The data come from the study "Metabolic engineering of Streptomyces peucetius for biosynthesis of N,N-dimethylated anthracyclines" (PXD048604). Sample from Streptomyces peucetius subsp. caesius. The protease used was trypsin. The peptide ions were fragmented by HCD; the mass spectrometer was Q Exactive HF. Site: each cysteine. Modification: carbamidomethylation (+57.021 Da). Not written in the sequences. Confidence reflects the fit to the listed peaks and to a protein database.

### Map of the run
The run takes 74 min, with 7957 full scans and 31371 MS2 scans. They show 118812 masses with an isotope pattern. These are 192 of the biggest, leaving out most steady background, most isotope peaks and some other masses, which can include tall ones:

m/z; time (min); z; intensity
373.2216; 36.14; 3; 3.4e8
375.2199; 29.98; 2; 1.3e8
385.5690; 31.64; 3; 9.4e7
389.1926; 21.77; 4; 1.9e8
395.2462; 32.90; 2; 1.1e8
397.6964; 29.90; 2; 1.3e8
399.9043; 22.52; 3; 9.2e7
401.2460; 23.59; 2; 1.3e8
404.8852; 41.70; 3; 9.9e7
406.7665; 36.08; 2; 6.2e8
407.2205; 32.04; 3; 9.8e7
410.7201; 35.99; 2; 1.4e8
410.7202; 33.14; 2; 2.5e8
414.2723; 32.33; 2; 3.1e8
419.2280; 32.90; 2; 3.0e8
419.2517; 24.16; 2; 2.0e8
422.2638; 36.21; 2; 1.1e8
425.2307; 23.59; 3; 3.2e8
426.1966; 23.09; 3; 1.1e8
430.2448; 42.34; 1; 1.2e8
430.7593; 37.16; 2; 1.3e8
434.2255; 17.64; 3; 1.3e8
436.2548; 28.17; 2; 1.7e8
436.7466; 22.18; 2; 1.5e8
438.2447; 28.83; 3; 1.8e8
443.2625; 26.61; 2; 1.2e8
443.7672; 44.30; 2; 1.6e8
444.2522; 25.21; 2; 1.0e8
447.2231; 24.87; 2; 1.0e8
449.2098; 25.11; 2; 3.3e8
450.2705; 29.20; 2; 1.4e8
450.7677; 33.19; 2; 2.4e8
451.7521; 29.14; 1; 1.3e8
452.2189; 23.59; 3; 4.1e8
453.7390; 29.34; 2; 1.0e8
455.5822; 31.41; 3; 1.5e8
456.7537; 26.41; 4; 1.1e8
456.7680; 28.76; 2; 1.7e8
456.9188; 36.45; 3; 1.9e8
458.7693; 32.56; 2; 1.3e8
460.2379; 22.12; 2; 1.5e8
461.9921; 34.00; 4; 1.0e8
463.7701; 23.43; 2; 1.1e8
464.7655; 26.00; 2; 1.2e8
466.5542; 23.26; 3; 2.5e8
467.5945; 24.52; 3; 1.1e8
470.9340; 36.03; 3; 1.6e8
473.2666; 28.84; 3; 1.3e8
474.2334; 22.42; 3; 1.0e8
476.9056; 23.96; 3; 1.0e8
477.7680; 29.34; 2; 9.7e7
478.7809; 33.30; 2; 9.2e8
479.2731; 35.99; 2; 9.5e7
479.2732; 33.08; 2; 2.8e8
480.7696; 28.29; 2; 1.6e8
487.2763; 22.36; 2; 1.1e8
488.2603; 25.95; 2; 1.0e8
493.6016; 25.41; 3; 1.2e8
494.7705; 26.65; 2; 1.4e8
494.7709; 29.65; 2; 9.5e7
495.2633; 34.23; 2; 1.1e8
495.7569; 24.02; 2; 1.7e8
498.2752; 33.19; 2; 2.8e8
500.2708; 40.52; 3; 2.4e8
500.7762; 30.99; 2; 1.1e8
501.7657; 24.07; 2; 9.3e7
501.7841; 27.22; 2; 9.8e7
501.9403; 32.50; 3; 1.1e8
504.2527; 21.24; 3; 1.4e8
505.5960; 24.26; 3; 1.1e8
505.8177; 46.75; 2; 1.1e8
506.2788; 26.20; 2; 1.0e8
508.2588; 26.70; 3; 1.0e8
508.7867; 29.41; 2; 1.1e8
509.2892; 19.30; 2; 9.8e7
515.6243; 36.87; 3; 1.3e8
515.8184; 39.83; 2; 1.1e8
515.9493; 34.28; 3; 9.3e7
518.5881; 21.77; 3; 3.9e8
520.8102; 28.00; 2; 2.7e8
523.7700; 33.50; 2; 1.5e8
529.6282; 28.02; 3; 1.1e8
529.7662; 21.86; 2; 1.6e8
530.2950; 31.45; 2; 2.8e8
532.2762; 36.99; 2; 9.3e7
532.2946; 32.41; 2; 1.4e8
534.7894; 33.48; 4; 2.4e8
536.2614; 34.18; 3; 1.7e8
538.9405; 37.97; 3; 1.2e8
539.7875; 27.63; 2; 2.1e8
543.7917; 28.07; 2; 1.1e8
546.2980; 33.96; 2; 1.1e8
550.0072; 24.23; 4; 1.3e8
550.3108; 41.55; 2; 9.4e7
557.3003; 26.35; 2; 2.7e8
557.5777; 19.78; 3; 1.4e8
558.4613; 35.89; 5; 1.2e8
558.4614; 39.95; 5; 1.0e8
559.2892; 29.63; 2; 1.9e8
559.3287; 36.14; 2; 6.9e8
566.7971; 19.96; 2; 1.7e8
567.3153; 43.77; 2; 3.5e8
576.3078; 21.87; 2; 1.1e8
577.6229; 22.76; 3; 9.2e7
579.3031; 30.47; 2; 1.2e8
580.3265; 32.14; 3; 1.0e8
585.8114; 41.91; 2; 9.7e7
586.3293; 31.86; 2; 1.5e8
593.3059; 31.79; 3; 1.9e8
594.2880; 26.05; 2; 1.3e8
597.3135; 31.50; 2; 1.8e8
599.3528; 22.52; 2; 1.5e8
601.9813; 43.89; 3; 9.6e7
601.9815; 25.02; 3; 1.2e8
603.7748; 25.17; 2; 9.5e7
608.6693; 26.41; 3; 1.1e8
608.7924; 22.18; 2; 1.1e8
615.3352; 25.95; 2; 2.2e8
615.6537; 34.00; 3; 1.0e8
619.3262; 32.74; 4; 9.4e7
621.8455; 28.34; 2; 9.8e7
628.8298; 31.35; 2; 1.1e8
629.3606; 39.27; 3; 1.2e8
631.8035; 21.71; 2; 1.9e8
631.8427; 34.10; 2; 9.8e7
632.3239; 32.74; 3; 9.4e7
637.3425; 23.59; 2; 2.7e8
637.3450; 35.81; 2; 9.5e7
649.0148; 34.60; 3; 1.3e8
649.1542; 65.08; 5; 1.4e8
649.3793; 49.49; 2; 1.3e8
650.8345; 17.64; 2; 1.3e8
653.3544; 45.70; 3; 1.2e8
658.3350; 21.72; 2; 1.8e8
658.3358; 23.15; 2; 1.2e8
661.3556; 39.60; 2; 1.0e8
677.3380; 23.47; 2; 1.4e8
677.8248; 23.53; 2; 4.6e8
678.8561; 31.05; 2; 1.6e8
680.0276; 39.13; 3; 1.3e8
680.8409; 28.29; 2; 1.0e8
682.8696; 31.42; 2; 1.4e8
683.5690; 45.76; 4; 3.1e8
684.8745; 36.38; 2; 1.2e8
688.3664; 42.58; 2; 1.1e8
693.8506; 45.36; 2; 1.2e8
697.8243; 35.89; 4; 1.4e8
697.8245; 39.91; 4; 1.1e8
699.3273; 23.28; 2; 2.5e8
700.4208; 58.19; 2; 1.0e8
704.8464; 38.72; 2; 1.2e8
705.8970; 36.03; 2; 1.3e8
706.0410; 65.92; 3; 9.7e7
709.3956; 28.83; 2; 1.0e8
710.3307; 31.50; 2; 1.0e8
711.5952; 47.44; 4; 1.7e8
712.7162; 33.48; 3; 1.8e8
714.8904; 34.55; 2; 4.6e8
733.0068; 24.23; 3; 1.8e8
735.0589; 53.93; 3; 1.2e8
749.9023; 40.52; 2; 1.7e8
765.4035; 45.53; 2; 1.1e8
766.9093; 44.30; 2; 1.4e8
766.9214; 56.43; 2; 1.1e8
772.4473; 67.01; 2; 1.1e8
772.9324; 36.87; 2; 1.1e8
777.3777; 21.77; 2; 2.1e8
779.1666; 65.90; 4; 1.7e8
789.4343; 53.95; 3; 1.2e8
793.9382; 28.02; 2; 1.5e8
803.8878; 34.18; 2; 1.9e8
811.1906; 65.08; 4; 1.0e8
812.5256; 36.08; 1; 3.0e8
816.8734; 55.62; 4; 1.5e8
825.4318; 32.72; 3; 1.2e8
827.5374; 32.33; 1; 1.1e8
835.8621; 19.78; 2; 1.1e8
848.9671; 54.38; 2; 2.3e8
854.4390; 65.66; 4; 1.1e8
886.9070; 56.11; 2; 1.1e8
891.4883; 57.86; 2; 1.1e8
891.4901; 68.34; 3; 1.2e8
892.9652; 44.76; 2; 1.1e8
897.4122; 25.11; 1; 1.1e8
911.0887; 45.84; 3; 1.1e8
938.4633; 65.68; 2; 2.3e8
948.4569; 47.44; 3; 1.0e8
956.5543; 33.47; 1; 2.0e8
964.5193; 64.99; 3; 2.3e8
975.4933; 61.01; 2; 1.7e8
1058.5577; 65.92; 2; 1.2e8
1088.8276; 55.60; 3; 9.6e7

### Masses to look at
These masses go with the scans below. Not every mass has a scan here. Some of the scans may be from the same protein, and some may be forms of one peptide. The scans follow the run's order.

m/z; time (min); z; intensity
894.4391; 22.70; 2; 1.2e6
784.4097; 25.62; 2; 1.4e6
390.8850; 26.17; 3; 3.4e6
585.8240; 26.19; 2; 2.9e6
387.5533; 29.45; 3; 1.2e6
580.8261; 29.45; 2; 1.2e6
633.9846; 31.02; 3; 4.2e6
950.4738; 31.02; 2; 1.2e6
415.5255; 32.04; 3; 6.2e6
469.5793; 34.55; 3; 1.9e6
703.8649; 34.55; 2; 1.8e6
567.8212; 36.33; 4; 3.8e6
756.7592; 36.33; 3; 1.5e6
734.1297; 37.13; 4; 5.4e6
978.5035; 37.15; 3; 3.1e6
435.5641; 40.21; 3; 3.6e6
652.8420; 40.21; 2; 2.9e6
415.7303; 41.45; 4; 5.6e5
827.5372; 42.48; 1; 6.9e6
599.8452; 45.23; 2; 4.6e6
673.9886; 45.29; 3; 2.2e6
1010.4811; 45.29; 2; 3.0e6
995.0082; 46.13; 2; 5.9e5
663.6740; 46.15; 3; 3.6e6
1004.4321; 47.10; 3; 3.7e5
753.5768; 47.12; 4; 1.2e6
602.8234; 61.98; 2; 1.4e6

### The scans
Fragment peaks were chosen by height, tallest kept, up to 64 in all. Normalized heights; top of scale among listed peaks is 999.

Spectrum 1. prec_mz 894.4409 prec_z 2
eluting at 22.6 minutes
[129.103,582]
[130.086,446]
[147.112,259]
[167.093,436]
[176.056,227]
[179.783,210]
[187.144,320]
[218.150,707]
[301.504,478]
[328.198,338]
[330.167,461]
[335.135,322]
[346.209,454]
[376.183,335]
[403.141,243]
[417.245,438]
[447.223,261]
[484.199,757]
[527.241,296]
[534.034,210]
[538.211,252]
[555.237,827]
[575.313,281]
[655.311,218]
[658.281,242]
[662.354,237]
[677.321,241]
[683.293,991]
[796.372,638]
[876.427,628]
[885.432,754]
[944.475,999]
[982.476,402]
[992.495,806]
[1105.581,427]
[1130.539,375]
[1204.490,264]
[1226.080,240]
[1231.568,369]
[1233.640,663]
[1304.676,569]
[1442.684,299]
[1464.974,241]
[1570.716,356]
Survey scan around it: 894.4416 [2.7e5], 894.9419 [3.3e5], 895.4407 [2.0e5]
Proposed peptide: none found

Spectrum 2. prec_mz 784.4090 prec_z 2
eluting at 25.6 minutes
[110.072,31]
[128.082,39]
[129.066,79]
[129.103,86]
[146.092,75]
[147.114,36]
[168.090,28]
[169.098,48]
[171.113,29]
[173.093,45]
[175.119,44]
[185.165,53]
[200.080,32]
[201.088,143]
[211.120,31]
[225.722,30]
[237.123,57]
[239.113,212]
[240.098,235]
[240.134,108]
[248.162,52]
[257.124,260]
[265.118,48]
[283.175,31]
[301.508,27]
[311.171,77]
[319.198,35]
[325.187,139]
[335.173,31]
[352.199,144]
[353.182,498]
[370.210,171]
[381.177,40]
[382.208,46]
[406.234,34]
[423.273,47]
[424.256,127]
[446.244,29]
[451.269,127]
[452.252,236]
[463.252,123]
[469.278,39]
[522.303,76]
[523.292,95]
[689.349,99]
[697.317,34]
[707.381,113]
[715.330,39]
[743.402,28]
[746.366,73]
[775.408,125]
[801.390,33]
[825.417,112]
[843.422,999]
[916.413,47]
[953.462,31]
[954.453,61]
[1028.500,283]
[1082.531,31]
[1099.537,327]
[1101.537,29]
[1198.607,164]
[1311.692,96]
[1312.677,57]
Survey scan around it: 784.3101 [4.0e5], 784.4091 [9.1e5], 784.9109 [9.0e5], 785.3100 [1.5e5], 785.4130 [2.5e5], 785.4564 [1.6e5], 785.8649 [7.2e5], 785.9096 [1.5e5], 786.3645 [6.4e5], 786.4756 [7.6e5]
Proposed peptide: QQLVAGQPGPEGSATK (confident)
Labelled peaks: 843.422 is y9, 353.182 is b3-NH3, 1099.537 is y12, 1028.500 is y11, 257.124 is b2, 452.252 is b4-NH3, 240.098 is b2-NH3, 239.113 is b2-H2O, 370.210 is b3, 1198.607 is y13, 352.199 is b3-H2O, 451.269 is b4-H2O, 775.408 is parent-H2O++, 463.252 is y5, 707.381 is b7-H2O, 825.417 is y9-H2O, 689.349 is y7, 1311.692 is y14, 523.292 is b5-NH3, 129.103 is y1-H2O, 129.066 is AG internal, 522.303 is b5-H2O, 746.366 is y8, 954.453 is y10-NH3, 248.162 is y2, 173.093 is AT internal, 381.177 is PGPE internal, 469.278 is b4, 147.114 is y1, 319.198 is y3, 406.234 is y4, 953.462 is y10-H2O, 171.113 is VA internal

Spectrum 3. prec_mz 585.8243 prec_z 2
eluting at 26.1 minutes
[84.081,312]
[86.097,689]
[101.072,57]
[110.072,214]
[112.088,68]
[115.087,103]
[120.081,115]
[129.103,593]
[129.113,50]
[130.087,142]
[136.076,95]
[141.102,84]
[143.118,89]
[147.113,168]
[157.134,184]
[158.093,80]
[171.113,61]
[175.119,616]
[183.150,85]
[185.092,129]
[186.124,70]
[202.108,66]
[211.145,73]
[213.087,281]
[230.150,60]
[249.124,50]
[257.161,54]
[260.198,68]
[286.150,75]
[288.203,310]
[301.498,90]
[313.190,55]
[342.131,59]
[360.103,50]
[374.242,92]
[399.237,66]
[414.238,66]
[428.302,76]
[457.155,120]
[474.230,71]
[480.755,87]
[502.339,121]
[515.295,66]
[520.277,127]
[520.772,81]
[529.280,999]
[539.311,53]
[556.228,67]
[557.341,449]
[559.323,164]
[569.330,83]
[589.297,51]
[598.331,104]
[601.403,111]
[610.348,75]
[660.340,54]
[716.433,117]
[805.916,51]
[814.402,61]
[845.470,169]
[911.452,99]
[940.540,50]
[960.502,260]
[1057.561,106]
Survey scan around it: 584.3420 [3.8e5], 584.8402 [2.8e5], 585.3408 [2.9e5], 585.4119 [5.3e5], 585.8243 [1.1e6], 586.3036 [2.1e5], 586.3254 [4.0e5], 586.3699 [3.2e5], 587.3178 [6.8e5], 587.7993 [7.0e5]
Proposed peptide: IPDEDVKNLK (confident)
Source protein: Acyl carrier protein (acpP, A0ABY6I4N9)
Labelled peaks: 529.280 is y9++, 86.097 is immonium L/I, 129.103 is y1-H2O, 84.081 is immonium K-NH3, 960.502 is y8, 845.470 is y7, 147.113 is y1, 130.087 is y1-NH3, 520.277 is y9-H2O++, 502.339 is y4, 457.155 is PDED internal, 716.433 is y6, 601.403 is y5, 1057.561 is y9, 911.452 is b8, 374.242 is y3, 480.755 is y8++, 183.150 is a2, 520.772 is y9-NH3++, 211.145 is b2, 260.198 is y2, 556.228 is PDEDV internal, 414.238 is y7-H2O++, 342.131 is PDE internal, 360.103 is DED internal

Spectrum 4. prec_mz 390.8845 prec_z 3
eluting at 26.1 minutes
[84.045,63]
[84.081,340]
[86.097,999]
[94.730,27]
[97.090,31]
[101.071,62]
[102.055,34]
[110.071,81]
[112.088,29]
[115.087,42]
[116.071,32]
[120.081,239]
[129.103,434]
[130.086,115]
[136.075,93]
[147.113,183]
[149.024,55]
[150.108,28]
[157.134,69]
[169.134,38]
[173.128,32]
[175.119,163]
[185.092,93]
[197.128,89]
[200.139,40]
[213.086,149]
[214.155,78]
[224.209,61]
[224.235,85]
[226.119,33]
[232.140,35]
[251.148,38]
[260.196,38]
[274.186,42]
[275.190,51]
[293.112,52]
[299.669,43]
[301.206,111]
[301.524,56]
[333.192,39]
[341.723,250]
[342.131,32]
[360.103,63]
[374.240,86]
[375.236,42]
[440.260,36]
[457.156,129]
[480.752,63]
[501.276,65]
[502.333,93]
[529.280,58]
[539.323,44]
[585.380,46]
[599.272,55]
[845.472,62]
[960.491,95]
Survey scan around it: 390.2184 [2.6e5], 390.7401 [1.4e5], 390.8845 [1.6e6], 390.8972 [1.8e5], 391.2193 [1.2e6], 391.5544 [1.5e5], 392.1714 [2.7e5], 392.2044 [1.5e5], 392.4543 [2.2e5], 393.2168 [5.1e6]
Same neutral mass as scan 3, in a different charge state and at about the same time. Recurring here: scan 3's y1, y2, y3, y4, y7, y8, y8++ and y9++.
Proposed peptide: IPDEDVKNLK (confident)
Source protein: Acyl carrier protein (acpP, A0ABY6I4N9)
Labelled peaks: 86.097 is immonium L/I, 129.103 is y1-H2O, 84.081 is immonium K-NH3, 147.113 is y1, 457.156 is PDED internal, 130.086 is y1-NH3, 301.206 is y5++, 960.491 is y8, 502.333 is y4, 374.240 is y3, 84.045 is immonium E-H2O, 360.103 is DED internal, 480.752 is y8++, 845.472 is y7, 529.280 is y9++, 260.196 is y2, 102.055 is immonium E, 342.131 is PDE internal

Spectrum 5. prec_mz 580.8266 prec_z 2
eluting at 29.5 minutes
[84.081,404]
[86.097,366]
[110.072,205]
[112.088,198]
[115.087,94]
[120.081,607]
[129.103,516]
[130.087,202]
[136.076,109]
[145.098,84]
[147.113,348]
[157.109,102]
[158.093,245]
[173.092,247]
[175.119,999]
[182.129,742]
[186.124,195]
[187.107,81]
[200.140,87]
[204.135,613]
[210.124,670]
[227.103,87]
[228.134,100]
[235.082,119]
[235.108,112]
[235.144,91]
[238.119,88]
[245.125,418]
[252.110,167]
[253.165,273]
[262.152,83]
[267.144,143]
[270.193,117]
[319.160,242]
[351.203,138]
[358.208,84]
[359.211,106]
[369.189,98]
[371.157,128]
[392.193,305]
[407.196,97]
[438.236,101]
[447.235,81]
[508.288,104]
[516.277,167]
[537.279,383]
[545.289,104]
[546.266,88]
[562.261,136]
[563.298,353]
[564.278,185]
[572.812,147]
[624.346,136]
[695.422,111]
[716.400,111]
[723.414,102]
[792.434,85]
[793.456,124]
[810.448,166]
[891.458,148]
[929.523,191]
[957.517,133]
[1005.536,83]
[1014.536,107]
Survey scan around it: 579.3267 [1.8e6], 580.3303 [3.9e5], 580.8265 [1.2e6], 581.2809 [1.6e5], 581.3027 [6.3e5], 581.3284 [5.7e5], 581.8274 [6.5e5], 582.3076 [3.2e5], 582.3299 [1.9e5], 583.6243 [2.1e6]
Proposed peptide: LRPEQVSFGK (confident)
Source protein: Acyl-CoA dehydrogenase family protein (OGH68_07505, A0ABY6I2X1)
Labelled peaks: 204.135 is y2, 120.081 is immonium F, 129.103 is y1-H2O, 84.081 is immonium K-NH3, 86.097 is immonium L/I, 147.113 is y1, 253.165 is b2-NH3, 130.087 is y1-NH3, 112.088 is immonium R-NH3, 186.124 is y2-H2O, 929.523 is a8, 810.448 is b7, 891.458 is y8, 351.203 is y3, 624.346 is b5, 957.517 is b8, 270.193 is b2, 695.422 is a6, 1014.536 is b9, 723.414 is b6, 438.236 is y4, 792.434 is b7-H2O, 187.107 is y2-NH3

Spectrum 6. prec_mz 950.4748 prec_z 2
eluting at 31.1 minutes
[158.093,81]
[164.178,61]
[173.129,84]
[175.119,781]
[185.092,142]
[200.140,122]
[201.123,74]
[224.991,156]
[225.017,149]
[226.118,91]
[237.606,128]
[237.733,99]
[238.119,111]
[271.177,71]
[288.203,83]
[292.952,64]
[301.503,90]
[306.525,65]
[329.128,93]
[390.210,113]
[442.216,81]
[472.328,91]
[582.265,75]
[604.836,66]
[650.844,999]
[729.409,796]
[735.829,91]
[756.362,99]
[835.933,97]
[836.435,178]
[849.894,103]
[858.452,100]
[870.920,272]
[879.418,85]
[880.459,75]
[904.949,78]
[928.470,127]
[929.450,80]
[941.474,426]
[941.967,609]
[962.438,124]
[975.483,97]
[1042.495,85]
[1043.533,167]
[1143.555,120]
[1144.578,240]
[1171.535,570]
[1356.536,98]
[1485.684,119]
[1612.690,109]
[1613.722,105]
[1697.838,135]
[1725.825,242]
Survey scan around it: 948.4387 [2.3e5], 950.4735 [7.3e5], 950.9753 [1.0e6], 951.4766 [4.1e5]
Proposed peptide: AAPSASDRTGQEPCAILR (confident)
Labelled peaks: 650.844 is y11++, 729.409 is y6, 175.119 is y1, 941.967 is parent-NH3++, 1171.535 is b12, 941.474 is parent-H2O++, 870.920 is y16-NH3++, 1725.825 is b17, 1144.578 is y10, 1043.533 is y9, 185.092 is PS internal, 1697.838 is a17, 858.452 is y7, 756.362 is b8, 329.128 is PCA internal, 472.328 is y4, 1042.495 is b11, 288.203 is y2, 442.216 is PCAI internal, 158.093 is y1-NH3, 271.177 is y2-NH3

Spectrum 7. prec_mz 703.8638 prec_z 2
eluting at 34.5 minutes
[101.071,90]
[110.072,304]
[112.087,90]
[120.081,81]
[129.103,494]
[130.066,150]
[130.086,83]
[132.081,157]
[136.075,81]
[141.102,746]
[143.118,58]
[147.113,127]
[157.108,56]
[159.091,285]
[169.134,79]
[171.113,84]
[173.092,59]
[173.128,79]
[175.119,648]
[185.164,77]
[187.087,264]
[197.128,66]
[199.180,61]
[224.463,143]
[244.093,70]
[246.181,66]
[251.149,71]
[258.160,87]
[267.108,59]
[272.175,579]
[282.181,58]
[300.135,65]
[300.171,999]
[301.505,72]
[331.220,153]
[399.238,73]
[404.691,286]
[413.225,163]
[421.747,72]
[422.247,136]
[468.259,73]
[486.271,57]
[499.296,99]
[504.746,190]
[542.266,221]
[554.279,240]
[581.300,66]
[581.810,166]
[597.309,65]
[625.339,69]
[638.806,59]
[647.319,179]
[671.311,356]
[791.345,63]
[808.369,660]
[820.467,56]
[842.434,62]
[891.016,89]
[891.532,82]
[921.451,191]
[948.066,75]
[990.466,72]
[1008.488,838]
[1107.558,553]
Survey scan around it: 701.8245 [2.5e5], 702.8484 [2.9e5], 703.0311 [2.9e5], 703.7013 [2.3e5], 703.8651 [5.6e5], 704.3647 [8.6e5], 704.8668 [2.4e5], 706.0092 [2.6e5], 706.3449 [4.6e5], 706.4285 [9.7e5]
Proposed peptide: LWVSLHEETHR (confident)
Labelled peaks: 300.171 is b2, 1008.488 is y8, 808.369 is y6, 175.119 is y1, 272.175 is a2, 1107.558 is y9, 671.311 is y5, 110.072 is immonium H, 404.691 is y6++, 159.091 is immonium W, 554.279 is y9++, 542.266 is y4, 921.451 is y7, 504.746 is y8++, 647.319 is y10++, 413.225 is y3, 112.087 is immonium R-NH3, 468.259 is b4-H2O, 399.238 is b3, 990.466 is y8-H2O, 251.149 is LH internal, 791.345 is y6-NH3, 267.108 is HE internal, 638.806 is y10-NH3++, 486.271 is b4, 157.108 is y1-H2O

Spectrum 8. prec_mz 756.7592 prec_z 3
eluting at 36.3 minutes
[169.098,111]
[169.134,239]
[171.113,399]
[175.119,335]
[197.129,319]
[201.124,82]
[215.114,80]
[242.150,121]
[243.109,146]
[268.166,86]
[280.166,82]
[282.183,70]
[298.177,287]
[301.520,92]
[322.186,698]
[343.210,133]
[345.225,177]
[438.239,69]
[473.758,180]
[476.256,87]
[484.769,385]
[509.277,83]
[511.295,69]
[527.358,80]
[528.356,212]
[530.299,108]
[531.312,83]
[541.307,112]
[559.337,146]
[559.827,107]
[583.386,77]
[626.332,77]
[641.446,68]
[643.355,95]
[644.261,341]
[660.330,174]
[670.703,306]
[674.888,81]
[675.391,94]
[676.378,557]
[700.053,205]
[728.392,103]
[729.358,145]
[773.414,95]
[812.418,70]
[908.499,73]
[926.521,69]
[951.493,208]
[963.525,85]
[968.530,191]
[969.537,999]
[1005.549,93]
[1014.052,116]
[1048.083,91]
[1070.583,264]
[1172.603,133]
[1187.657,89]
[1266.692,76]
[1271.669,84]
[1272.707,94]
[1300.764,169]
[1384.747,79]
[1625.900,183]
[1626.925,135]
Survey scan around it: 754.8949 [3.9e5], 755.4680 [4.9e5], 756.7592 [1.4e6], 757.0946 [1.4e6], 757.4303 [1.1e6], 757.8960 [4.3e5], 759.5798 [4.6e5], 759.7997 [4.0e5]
Proposed peptide: VAAPPAQREPVALPIDSGRPAR (fairly confident)
Labelled peaks: 322.186 is y6++, 676.378 is y19+++, 171.113 is b2, 484.769 is y9++, 175.119 is y1, 951.493 is y9-NH3, 700.053 is y20+++, 968.530 is y9, 1625.900 is b16, 343.210 is y3, 242.150 is b3, 1014.052 is y19++, 541.307 is y10++, 643.355 is y6, 675.391 is y13++ isotope, 1005.549 is y19-NH3++, 1187.657 is b12, 476.256 is y9-NH3++, 268.166 is PVA internal, 963.525 is b19++, 509.277 is b10++, 674.888 is y13++, 626.332 is y6-NH3, 908.499 is y17-NH3++, 282.183 is ALP internal

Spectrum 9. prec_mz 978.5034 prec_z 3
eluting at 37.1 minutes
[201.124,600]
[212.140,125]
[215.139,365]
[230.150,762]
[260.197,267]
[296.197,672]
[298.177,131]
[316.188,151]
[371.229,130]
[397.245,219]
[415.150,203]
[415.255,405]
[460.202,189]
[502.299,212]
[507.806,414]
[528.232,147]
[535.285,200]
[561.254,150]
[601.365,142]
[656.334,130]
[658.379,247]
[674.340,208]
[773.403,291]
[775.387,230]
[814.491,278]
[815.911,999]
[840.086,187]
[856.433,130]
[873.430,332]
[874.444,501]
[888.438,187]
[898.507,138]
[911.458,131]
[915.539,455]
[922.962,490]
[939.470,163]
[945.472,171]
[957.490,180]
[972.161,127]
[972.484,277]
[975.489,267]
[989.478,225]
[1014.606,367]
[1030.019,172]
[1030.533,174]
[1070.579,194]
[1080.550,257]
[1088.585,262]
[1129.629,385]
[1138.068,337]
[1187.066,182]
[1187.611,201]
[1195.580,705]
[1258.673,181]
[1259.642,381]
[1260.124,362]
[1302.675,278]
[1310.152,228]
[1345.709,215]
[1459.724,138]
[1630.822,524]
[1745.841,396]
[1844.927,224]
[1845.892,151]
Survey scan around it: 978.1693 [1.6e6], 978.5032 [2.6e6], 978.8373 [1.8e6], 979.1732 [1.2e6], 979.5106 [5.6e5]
Proposed peptide: VTITKDDTTIVDGGGNSEDVTGRVNQIK as its M+1 isotope (confident)
Labelled peaks: 815.911 is y16++, 230.150 is TK internal, 1195.580 is y23++, 296.197 is b3-H2O, 201.124 is b2, 1630.822 is y16, 874.444 is b8, 922.962 is y18++, 915.539 is y8, 507.806 is y9++, 415.255 is b4, 1745.841 is y17, 1129.629 is y10, 1259.642 is y24++, 1014.606 is y9, 215.139 is TI internal, 1138.068 is y22++, 873.430 is y17++, 773.403 is b7, 814.491 is y7, 1302.675 is b12, 972.484 is parent-NH3+++, 260.197 is y2, 975.489 is b9, 1088.585 is b10, 1080.550 is y21++, 658.379 is b6, 1310.152 is y25++, 1844.927 is y18, 397.245 is b4-H2O, 1345.709 is y12, 502.299 is y4, 1070.579 is b10-H2O, 460.202 is TKDD internal, 1187.066 is y23-NH3++, 1258.673 is y11, 957.490 is b9-H2O, 1030.019 is y20++, 316.188 is TIT internal, 601.365 is y5, 898.507 is y8-NH3, 298.177 is TIT-H2O internal, 911.458 is y26+++, 856.433 is b8-H2O, 371.229 is y3-NH3, 972.161 is parent-H2O+++, 212.140 is TK-H2O internal

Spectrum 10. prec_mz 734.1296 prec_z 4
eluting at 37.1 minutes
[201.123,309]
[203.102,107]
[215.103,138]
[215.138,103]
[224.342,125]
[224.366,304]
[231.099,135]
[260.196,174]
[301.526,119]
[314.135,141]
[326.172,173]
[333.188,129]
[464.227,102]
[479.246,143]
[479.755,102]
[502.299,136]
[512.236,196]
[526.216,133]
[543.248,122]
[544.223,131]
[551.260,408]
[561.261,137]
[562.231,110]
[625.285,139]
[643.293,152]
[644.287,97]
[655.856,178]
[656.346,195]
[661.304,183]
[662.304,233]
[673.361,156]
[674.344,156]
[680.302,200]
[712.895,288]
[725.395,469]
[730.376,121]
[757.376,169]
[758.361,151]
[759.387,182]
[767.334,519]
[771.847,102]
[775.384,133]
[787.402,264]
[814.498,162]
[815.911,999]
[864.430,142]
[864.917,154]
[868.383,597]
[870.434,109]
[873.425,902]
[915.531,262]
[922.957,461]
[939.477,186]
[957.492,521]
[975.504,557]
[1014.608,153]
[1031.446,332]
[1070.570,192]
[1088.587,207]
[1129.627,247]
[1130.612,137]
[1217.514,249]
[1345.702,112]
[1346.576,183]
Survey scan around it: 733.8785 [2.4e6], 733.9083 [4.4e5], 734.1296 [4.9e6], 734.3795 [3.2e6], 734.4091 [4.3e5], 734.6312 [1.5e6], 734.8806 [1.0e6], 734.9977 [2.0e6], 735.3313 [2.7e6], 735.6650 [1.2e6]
Proposed peptide: VTITKDDTTIVDGGGNSEDVTGRVNQIK as its M+1 isotope (confident)
Labelled peaks: 815.911 is y16++, 873.425 is y17++, 975.504 is b9, 957.492 is b9-H2O, 922.957 is y18++, 201.123 is b2, 787.402 is y15++, 915.531 is y8, 1129.627 is y10, 1088.587 is b10, 1070.570 is b10-H2O, 260.196 is y2, 814.498 is y7, 673.361 is y12++, 864.917 is y17-NH3++, 1014.608 is y9, 479.246 is b9-H2O++, 864.430 is y17-H2O++, 215.103 is VD internal, 502.299 is y4, 730.376 is y13++, 1345.702 is y12, 203.102 is TT internal, 215.138 is TI internal

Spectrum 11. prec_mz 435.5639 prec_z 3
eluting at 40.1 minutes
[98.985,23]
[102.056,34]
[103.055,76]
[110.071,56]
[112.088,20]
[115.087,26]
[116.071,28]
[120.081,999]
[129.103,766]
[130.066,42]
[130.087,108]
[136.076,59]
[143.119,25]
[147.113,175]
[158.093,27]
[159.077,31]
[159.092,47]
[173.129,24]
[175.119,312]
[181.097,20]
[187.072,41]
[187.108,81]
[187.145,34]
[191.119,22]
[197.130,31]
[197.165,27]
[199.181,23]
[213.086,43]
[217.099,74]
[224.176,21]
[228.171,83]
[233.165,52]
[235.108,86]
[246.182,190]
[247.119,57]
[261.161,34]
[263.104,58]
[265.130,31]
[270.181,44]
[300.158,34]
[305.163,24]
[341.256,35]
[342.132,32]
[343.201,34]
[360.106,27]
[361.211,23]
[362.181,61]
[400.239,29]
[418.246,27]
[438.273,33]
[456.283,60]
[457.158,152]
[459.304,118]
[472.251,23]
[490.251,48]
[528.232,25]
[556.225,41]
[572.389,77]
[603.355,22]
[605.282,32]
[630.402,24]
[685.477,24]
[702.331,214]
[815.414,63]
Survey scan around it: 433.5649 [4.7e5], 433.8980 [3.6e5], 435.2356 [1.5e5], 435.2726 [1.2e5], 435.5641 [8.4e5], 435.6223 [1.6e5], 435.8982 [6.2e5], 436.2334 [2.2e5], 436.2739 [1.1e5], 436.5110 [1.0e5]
Proposed peptide: FDVKIPDEDVK (confident)
Source protein: Acyl carrier protein (acpP, A0ABY6I4N9)
Labelled peaks: 120.081 is immonium F, 129.103 is y1-H2O, 702.331 is y6, 246.182 is y2, 147.113 is y1, 457.158 is PDED internal, 130.087 is y1-NH3, 235.108 is a2, 228.171 is y2-H2O, 815.414 is b7, 456.283 is DVKI internal, 263.104 is b2, 490.251 is y4, 556.225 is PDEDV internal, 341.256 is VKI internal, 343.201 is y3-H2O, 102.056 is immonium E, 342.132 is PDE internal, 605.282 is y5, 360.106 is DED internal, 472.251 is y8++, 361.211 is y3, 603.355 is b5

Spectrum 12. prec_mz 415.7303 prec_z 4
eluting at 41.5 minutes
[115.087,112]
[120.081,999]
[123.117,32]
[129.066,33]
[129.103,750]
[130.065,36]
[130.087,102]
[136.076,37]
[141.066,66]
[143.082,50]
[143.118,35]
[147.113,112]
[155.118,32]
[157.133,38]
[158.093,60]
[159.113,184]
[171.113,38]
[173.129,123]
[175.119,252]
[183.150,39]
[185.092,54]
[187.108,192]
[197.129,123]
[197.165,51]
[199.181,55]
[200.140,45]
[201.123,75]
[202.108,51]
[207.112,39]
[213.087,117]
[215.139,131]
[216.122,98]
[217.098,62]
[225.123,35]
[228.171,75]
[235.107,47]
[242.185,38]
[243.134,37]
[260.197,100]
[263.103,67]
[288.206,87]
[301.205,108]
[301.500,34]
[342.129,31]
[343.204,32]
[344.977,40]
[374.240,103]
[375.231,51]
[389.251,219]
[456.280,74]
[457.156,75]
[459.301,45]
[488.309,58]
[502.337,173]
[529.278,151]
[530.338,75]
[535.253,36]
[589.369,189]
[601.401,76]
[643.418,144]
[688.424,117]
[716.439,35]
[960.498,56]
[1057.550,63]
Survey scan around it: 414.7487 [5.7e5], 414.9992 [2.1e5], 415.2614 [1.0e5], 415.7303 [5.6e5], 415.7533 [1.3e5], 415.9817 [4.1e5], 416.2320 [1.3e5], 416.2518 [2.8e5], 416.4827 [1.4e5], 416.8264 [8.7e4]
Against scan 11, the neutral mass is about 355.22 Da heavier. Recurring here: that scan's b2 and y1. Moved by the same mass: scan 11's y2 to 601.401 (y5 here), y5 to 960.498 (y8 here), y6 to 1057.550 (y9 here).
Proposed peptide: FDVKIPDEDVKNLK (confident)
Source protein: Acyl carrier protein (acpP, A0ABY6I4N9)
Labelled peaks: 120.081 is immonium F, 129.103 is y1-H2O, 502.337 is y4, 529.278 is y9++, 147.113 is y1, 301.205 is y5++, 374.240 is y3, 130.087 is y1-NH3, 260.197 is y2, 601.401 is y5, 457.156 is PDED internal, 456.280 is DVKI internal, 263.103 is b2, 1057.550 is y9, 960.498 is y8, 235.107 is a2, 242.185 is y2-H2O, 342.129 is PDE internal

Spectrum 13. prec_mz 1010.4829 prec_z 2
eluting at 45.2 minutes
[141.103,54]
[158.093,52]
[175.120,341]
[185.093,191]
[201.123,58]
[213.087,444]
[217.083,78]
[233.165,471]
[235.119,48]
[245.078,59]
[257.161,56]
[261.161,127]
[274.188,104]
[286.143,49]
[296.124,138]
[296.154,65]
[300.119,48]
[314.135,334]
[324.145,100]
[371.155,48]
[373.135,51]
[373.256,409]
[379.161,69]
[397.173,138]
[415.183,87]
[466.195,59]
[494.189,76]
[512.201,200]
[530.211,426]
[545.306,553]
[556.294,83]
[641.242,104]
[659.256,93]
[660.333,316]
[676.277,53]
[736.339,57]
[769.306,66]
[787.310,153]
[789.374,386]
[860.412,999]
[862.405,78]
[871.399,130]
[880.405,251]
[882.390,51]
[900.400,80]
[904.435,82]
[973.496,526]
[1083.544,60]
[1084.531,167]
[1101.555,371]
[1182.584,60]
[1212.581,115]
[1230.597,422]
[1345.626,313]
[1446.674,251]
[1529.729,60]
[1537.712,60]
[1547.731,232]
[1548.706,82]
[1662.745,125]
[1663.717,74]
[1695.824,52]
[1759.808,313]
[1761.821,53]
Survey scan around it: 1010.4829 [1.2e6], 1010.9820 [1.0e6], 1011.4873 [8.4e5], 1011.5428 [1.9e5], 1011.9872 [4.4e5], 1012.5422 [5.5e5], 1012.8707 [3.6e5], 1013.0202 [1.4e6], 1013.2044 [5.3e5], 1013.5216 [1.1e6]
Proposed peptide: FLPDTTDEQLAEDGDVVR (confident)
Labelled peaks: 860.412 is y8, 545.306 is y5, 973.496 is y9, 233.165 is a2, 213.087 is PD internal, 530.211 is PDTTD internal, 1230.597 is y11, 373.256 is y3, 789.374 is y7, 1101.555 is y10, 175.120 is y1, 314.135 is PDT internal, 660.333 is y6, 1345.626 is y12, 1759.808 is y16, 880.405 is y16++, 1446.674 is y13, 1547.731 is y14, 185.093 is PD-CO internal, 1084.531 is y10-NH3, 296.124 is PDT-H2O internal, 871.399 is y16-H2O++, 261.161 is b2, 1662.745 is y15, 1212.581 is y11-H2O, 274.188 is y2, 659.256 is PDTTDE internal, 415.183 is PDTT internal, 217.083 is DT internal, 1083.544 is y10-H2O, 245.078 is DE internal, 257.161 is y2-NH3, 158.093 is y1-NH3, 373.135 is DEQ internal

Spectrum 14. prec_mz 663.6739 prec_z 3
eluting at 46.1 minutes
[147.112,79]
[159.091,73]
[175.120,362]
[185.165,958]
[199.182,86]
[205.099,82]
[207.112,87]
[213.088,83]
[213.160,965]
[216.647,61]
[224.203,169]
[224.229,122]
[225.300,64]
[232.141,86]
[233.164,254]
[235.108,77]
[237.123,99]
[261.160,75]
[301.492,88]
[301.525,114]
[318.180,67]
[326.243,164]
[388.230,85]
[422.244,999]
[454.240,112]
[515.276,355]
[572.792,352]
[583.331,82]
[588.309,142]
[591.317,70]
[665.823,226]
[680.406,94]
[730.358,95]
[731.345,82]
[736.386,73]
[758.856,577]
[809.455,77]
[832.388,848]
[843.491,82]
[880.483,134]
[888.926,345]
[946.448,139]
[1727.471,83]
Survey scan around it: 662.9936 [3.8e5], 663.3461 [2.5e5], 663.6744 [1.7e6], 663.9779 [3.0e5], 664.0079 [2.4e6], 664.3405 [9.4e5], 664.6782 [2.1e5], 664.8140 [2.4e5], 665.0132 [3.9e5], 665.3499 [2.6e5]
Proposed peptide: VLLFGEADDADVRAENVR (confident)
Labelled peaks: 422.244 is y7++, 213.160 is b2, 185.165 is a2, 832.388 is y15++, 758.856 is y14++, 175.120 is y1, 515.276 is y9++, 572.792 is y10++, 888.926 is y16++, 233.164 is LF-CO internal, 665.823 is y12++, 326.243 is b3, 588.309 is y5, 388.230 is y3, 205.099 is FG internal, 843.491 is y7, 261.160 is LF internal, 318.180 is LFG internal

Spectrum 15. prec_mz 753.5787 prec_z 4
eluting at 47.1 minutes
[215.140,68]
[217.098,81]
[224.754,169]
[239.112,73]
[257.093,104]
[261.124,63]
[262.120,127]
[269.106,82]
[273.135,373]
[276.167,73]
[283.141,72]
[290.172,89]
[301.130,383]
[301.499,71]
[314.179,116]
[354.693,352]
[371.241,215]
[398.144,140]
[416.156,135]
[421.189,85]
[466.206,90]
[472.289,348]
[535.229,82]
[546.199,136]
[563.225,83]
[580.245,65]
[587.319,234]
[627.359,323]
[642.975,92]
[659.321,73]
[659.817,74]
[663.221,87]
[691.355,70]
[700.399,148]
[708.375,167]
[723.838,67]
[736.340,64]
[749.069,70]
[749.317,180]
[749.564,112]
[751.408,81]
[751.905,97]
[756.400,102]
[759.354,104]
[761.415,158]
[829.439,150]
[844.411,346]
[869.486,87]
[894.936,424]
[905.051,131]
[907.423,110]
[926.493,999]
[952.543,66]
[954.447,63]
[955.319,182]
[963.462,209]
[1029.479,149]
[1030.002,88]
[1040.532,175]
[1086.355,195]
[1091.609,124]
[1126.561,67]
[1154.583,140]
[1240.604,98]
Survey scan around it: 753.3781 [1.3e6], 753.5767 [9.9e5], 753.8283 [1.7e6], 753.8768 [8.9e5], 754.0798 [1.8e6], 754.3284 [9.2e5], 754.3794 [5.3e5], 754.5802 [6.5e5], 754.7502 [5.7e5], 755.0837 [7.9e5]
Proposed peptide: HYDCSYEMHTGLAEMYVTDERFTR (confident)
Labelled peaks: 894.936 is y15++, 301.130 is b2, 273.135 is a2, 354.693 is y5++, 844.411 is y14++, 963.462 is y16++, 1086.355 is b8, 955.319 is b7, 749.317 is parent-NH3++++, 708.375 is y5, 398.144 is b3-H2O, 416.156 is b3, 749.564 is parent-NH3++++ isotope, 907.423 is y7-NH3, 759.354 is y12++, 290.172 is y4++, 663.221 is b5, 659.817 is y10++ isotope, 276.167 is y2, 659.321 is y10++, 749.069 is parent-H2O++++, 691.355 is y5-NH3, 723.838 is y11++, 954.447 is y16-H2O++

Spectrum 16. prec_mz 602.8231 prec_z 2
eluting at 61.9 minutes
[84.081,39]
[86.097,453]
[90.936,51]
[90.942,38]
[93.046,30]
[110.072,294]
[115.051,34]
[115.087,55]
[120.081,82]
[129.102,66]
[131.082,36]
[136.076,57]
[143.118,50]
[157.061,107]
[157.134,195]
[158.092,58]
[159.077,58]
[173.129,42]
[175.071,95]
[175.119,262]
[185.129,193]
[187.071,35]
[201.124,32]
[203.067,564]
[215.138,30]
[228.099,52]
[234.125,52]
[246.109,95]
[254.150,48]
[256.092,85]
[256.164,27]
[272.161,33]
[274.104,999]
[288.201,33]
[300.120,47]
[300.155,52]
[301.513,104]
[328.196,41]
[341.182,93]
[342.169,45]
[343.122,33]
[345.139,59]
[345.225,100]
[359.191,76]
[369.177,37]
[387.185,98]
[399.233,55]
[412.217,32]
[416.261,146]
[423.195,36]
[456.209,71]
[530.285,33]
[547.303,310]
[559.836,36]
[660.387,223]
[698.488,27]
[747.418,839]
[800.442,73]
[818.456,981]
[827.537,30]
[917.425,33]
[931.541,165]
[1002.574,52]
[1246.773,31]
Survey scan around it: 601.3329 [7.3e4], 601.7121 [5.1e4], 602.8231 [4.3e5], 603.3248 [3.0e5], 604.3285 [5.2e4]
Proposed peptide: SDALASLMAGLR (confident)
Labelled peaks: 274.104 is b3, 818.456 is y8, 747.418 is y7, 203.067 is b2, 86.097 is immonium L/I, 547.303 is y5, 175.119 is y1, 660.387 is y6, 157.134 is AL-CO internal, 185.129 is AL internal, 931.541 is y9, 416.261 is y4, 345.225 is y3, 387.185 is b4, 175.071 is a2, 246.109 is a3, 256.092 is b3-H2O, 359.191 is a4, 800.442 is y8-H2O, 158.092 is y1-NH3, 159.077 is AS internal, 399.233 is y4-NH3, 300.155 is DAL internal, 1002.574 is y10, 254.150 is LAS-H2O internal, 173.129 is SL-CO internal, 328.196 is y3-NH3, 369.177 is b4-H2O, 131.082 is AS-CO internal, 187.071 is DA internal, 288.201 is y2, 272.161 is LAS internal, 201.124 is SL internal, 256.164 is ALA internal

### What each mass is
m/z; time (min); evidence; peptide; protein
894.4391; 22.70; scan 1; unlabelled; -
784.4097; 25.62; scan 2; QQLVAGQPGPEGSATK; -
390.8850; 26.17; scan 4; IPDEDVKNLK; acpP
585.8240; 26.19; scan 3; IPDEDVKNLK; acpP
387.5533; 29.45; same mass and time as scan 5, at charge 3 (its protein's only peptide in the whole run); LRPEQVSFGK; Acyl-CoA dehydrogenase family protein (A0ABY6I2X1) (rests on one peptide)
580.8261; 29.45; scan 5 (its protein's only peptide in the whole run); LRPEQVSFGK; Acyl-CoA dehydrogenase family protein (A0ABY6I2X1) (rests on one peptide)
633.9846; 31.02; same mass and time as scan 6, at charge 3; AAPSASDRTGQEPCAILR; -
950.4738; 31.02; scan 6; AAPSASDRTGQEPCAILR; -
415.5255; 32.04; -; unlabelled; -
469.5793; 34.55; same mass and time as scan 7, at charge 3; LWVSLHEETHR; -
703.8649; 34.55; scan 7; LWVSLHEETHR; -
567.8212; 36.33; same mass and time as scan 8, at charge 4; VAAPPAQREPVALPIDSGRPAR; -
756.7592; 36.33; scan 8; VAAPPAQREPVALPIDSGRPAR; -
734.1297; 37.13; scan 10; VTITKDDTTIVDGGGNSEDVTGRVNQIK as its M+1 isotope; -
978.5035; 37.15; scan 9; VTITKDDTTIVDGGGNSEDVTGRVNQIK as its M+1 isotope; -
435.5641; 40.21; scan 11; FDVKIPDEDVK; acpP
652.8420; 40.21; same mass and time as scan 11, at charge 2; FDVKIPDEDVK; acpP
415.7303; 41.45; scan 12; FDVKIPDEDVKNLK; acpP
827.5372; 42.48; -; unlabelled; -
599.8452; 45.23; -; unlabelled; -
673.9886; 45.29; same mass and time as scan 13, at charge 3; FLPDTTDEQLAEDGDVVR; -
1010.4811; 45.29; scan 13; FLPDTTDEQLAEDGDVVR; -
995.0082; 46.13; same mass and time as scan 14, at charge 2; VLLFGEADDADVRAENVR; -
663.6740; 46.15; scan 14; VLLFGEADDADVRAENVR; -
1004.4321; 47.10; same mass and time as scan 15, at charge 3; HYDCSYEMHTGLAEMYVTDERFTR; -
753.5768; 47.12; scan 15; HYDCSYEMHTGLAEMYVTDERFTR; -
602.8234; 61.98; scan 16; SDALASLMAGLR; -

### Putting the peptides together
- Scans 3, 4, 11 and 12: 3 peptides of Acyl carrier protein (acpP, A0ABY6I4N9). These scans cover residues 55-68 of its 82 residues.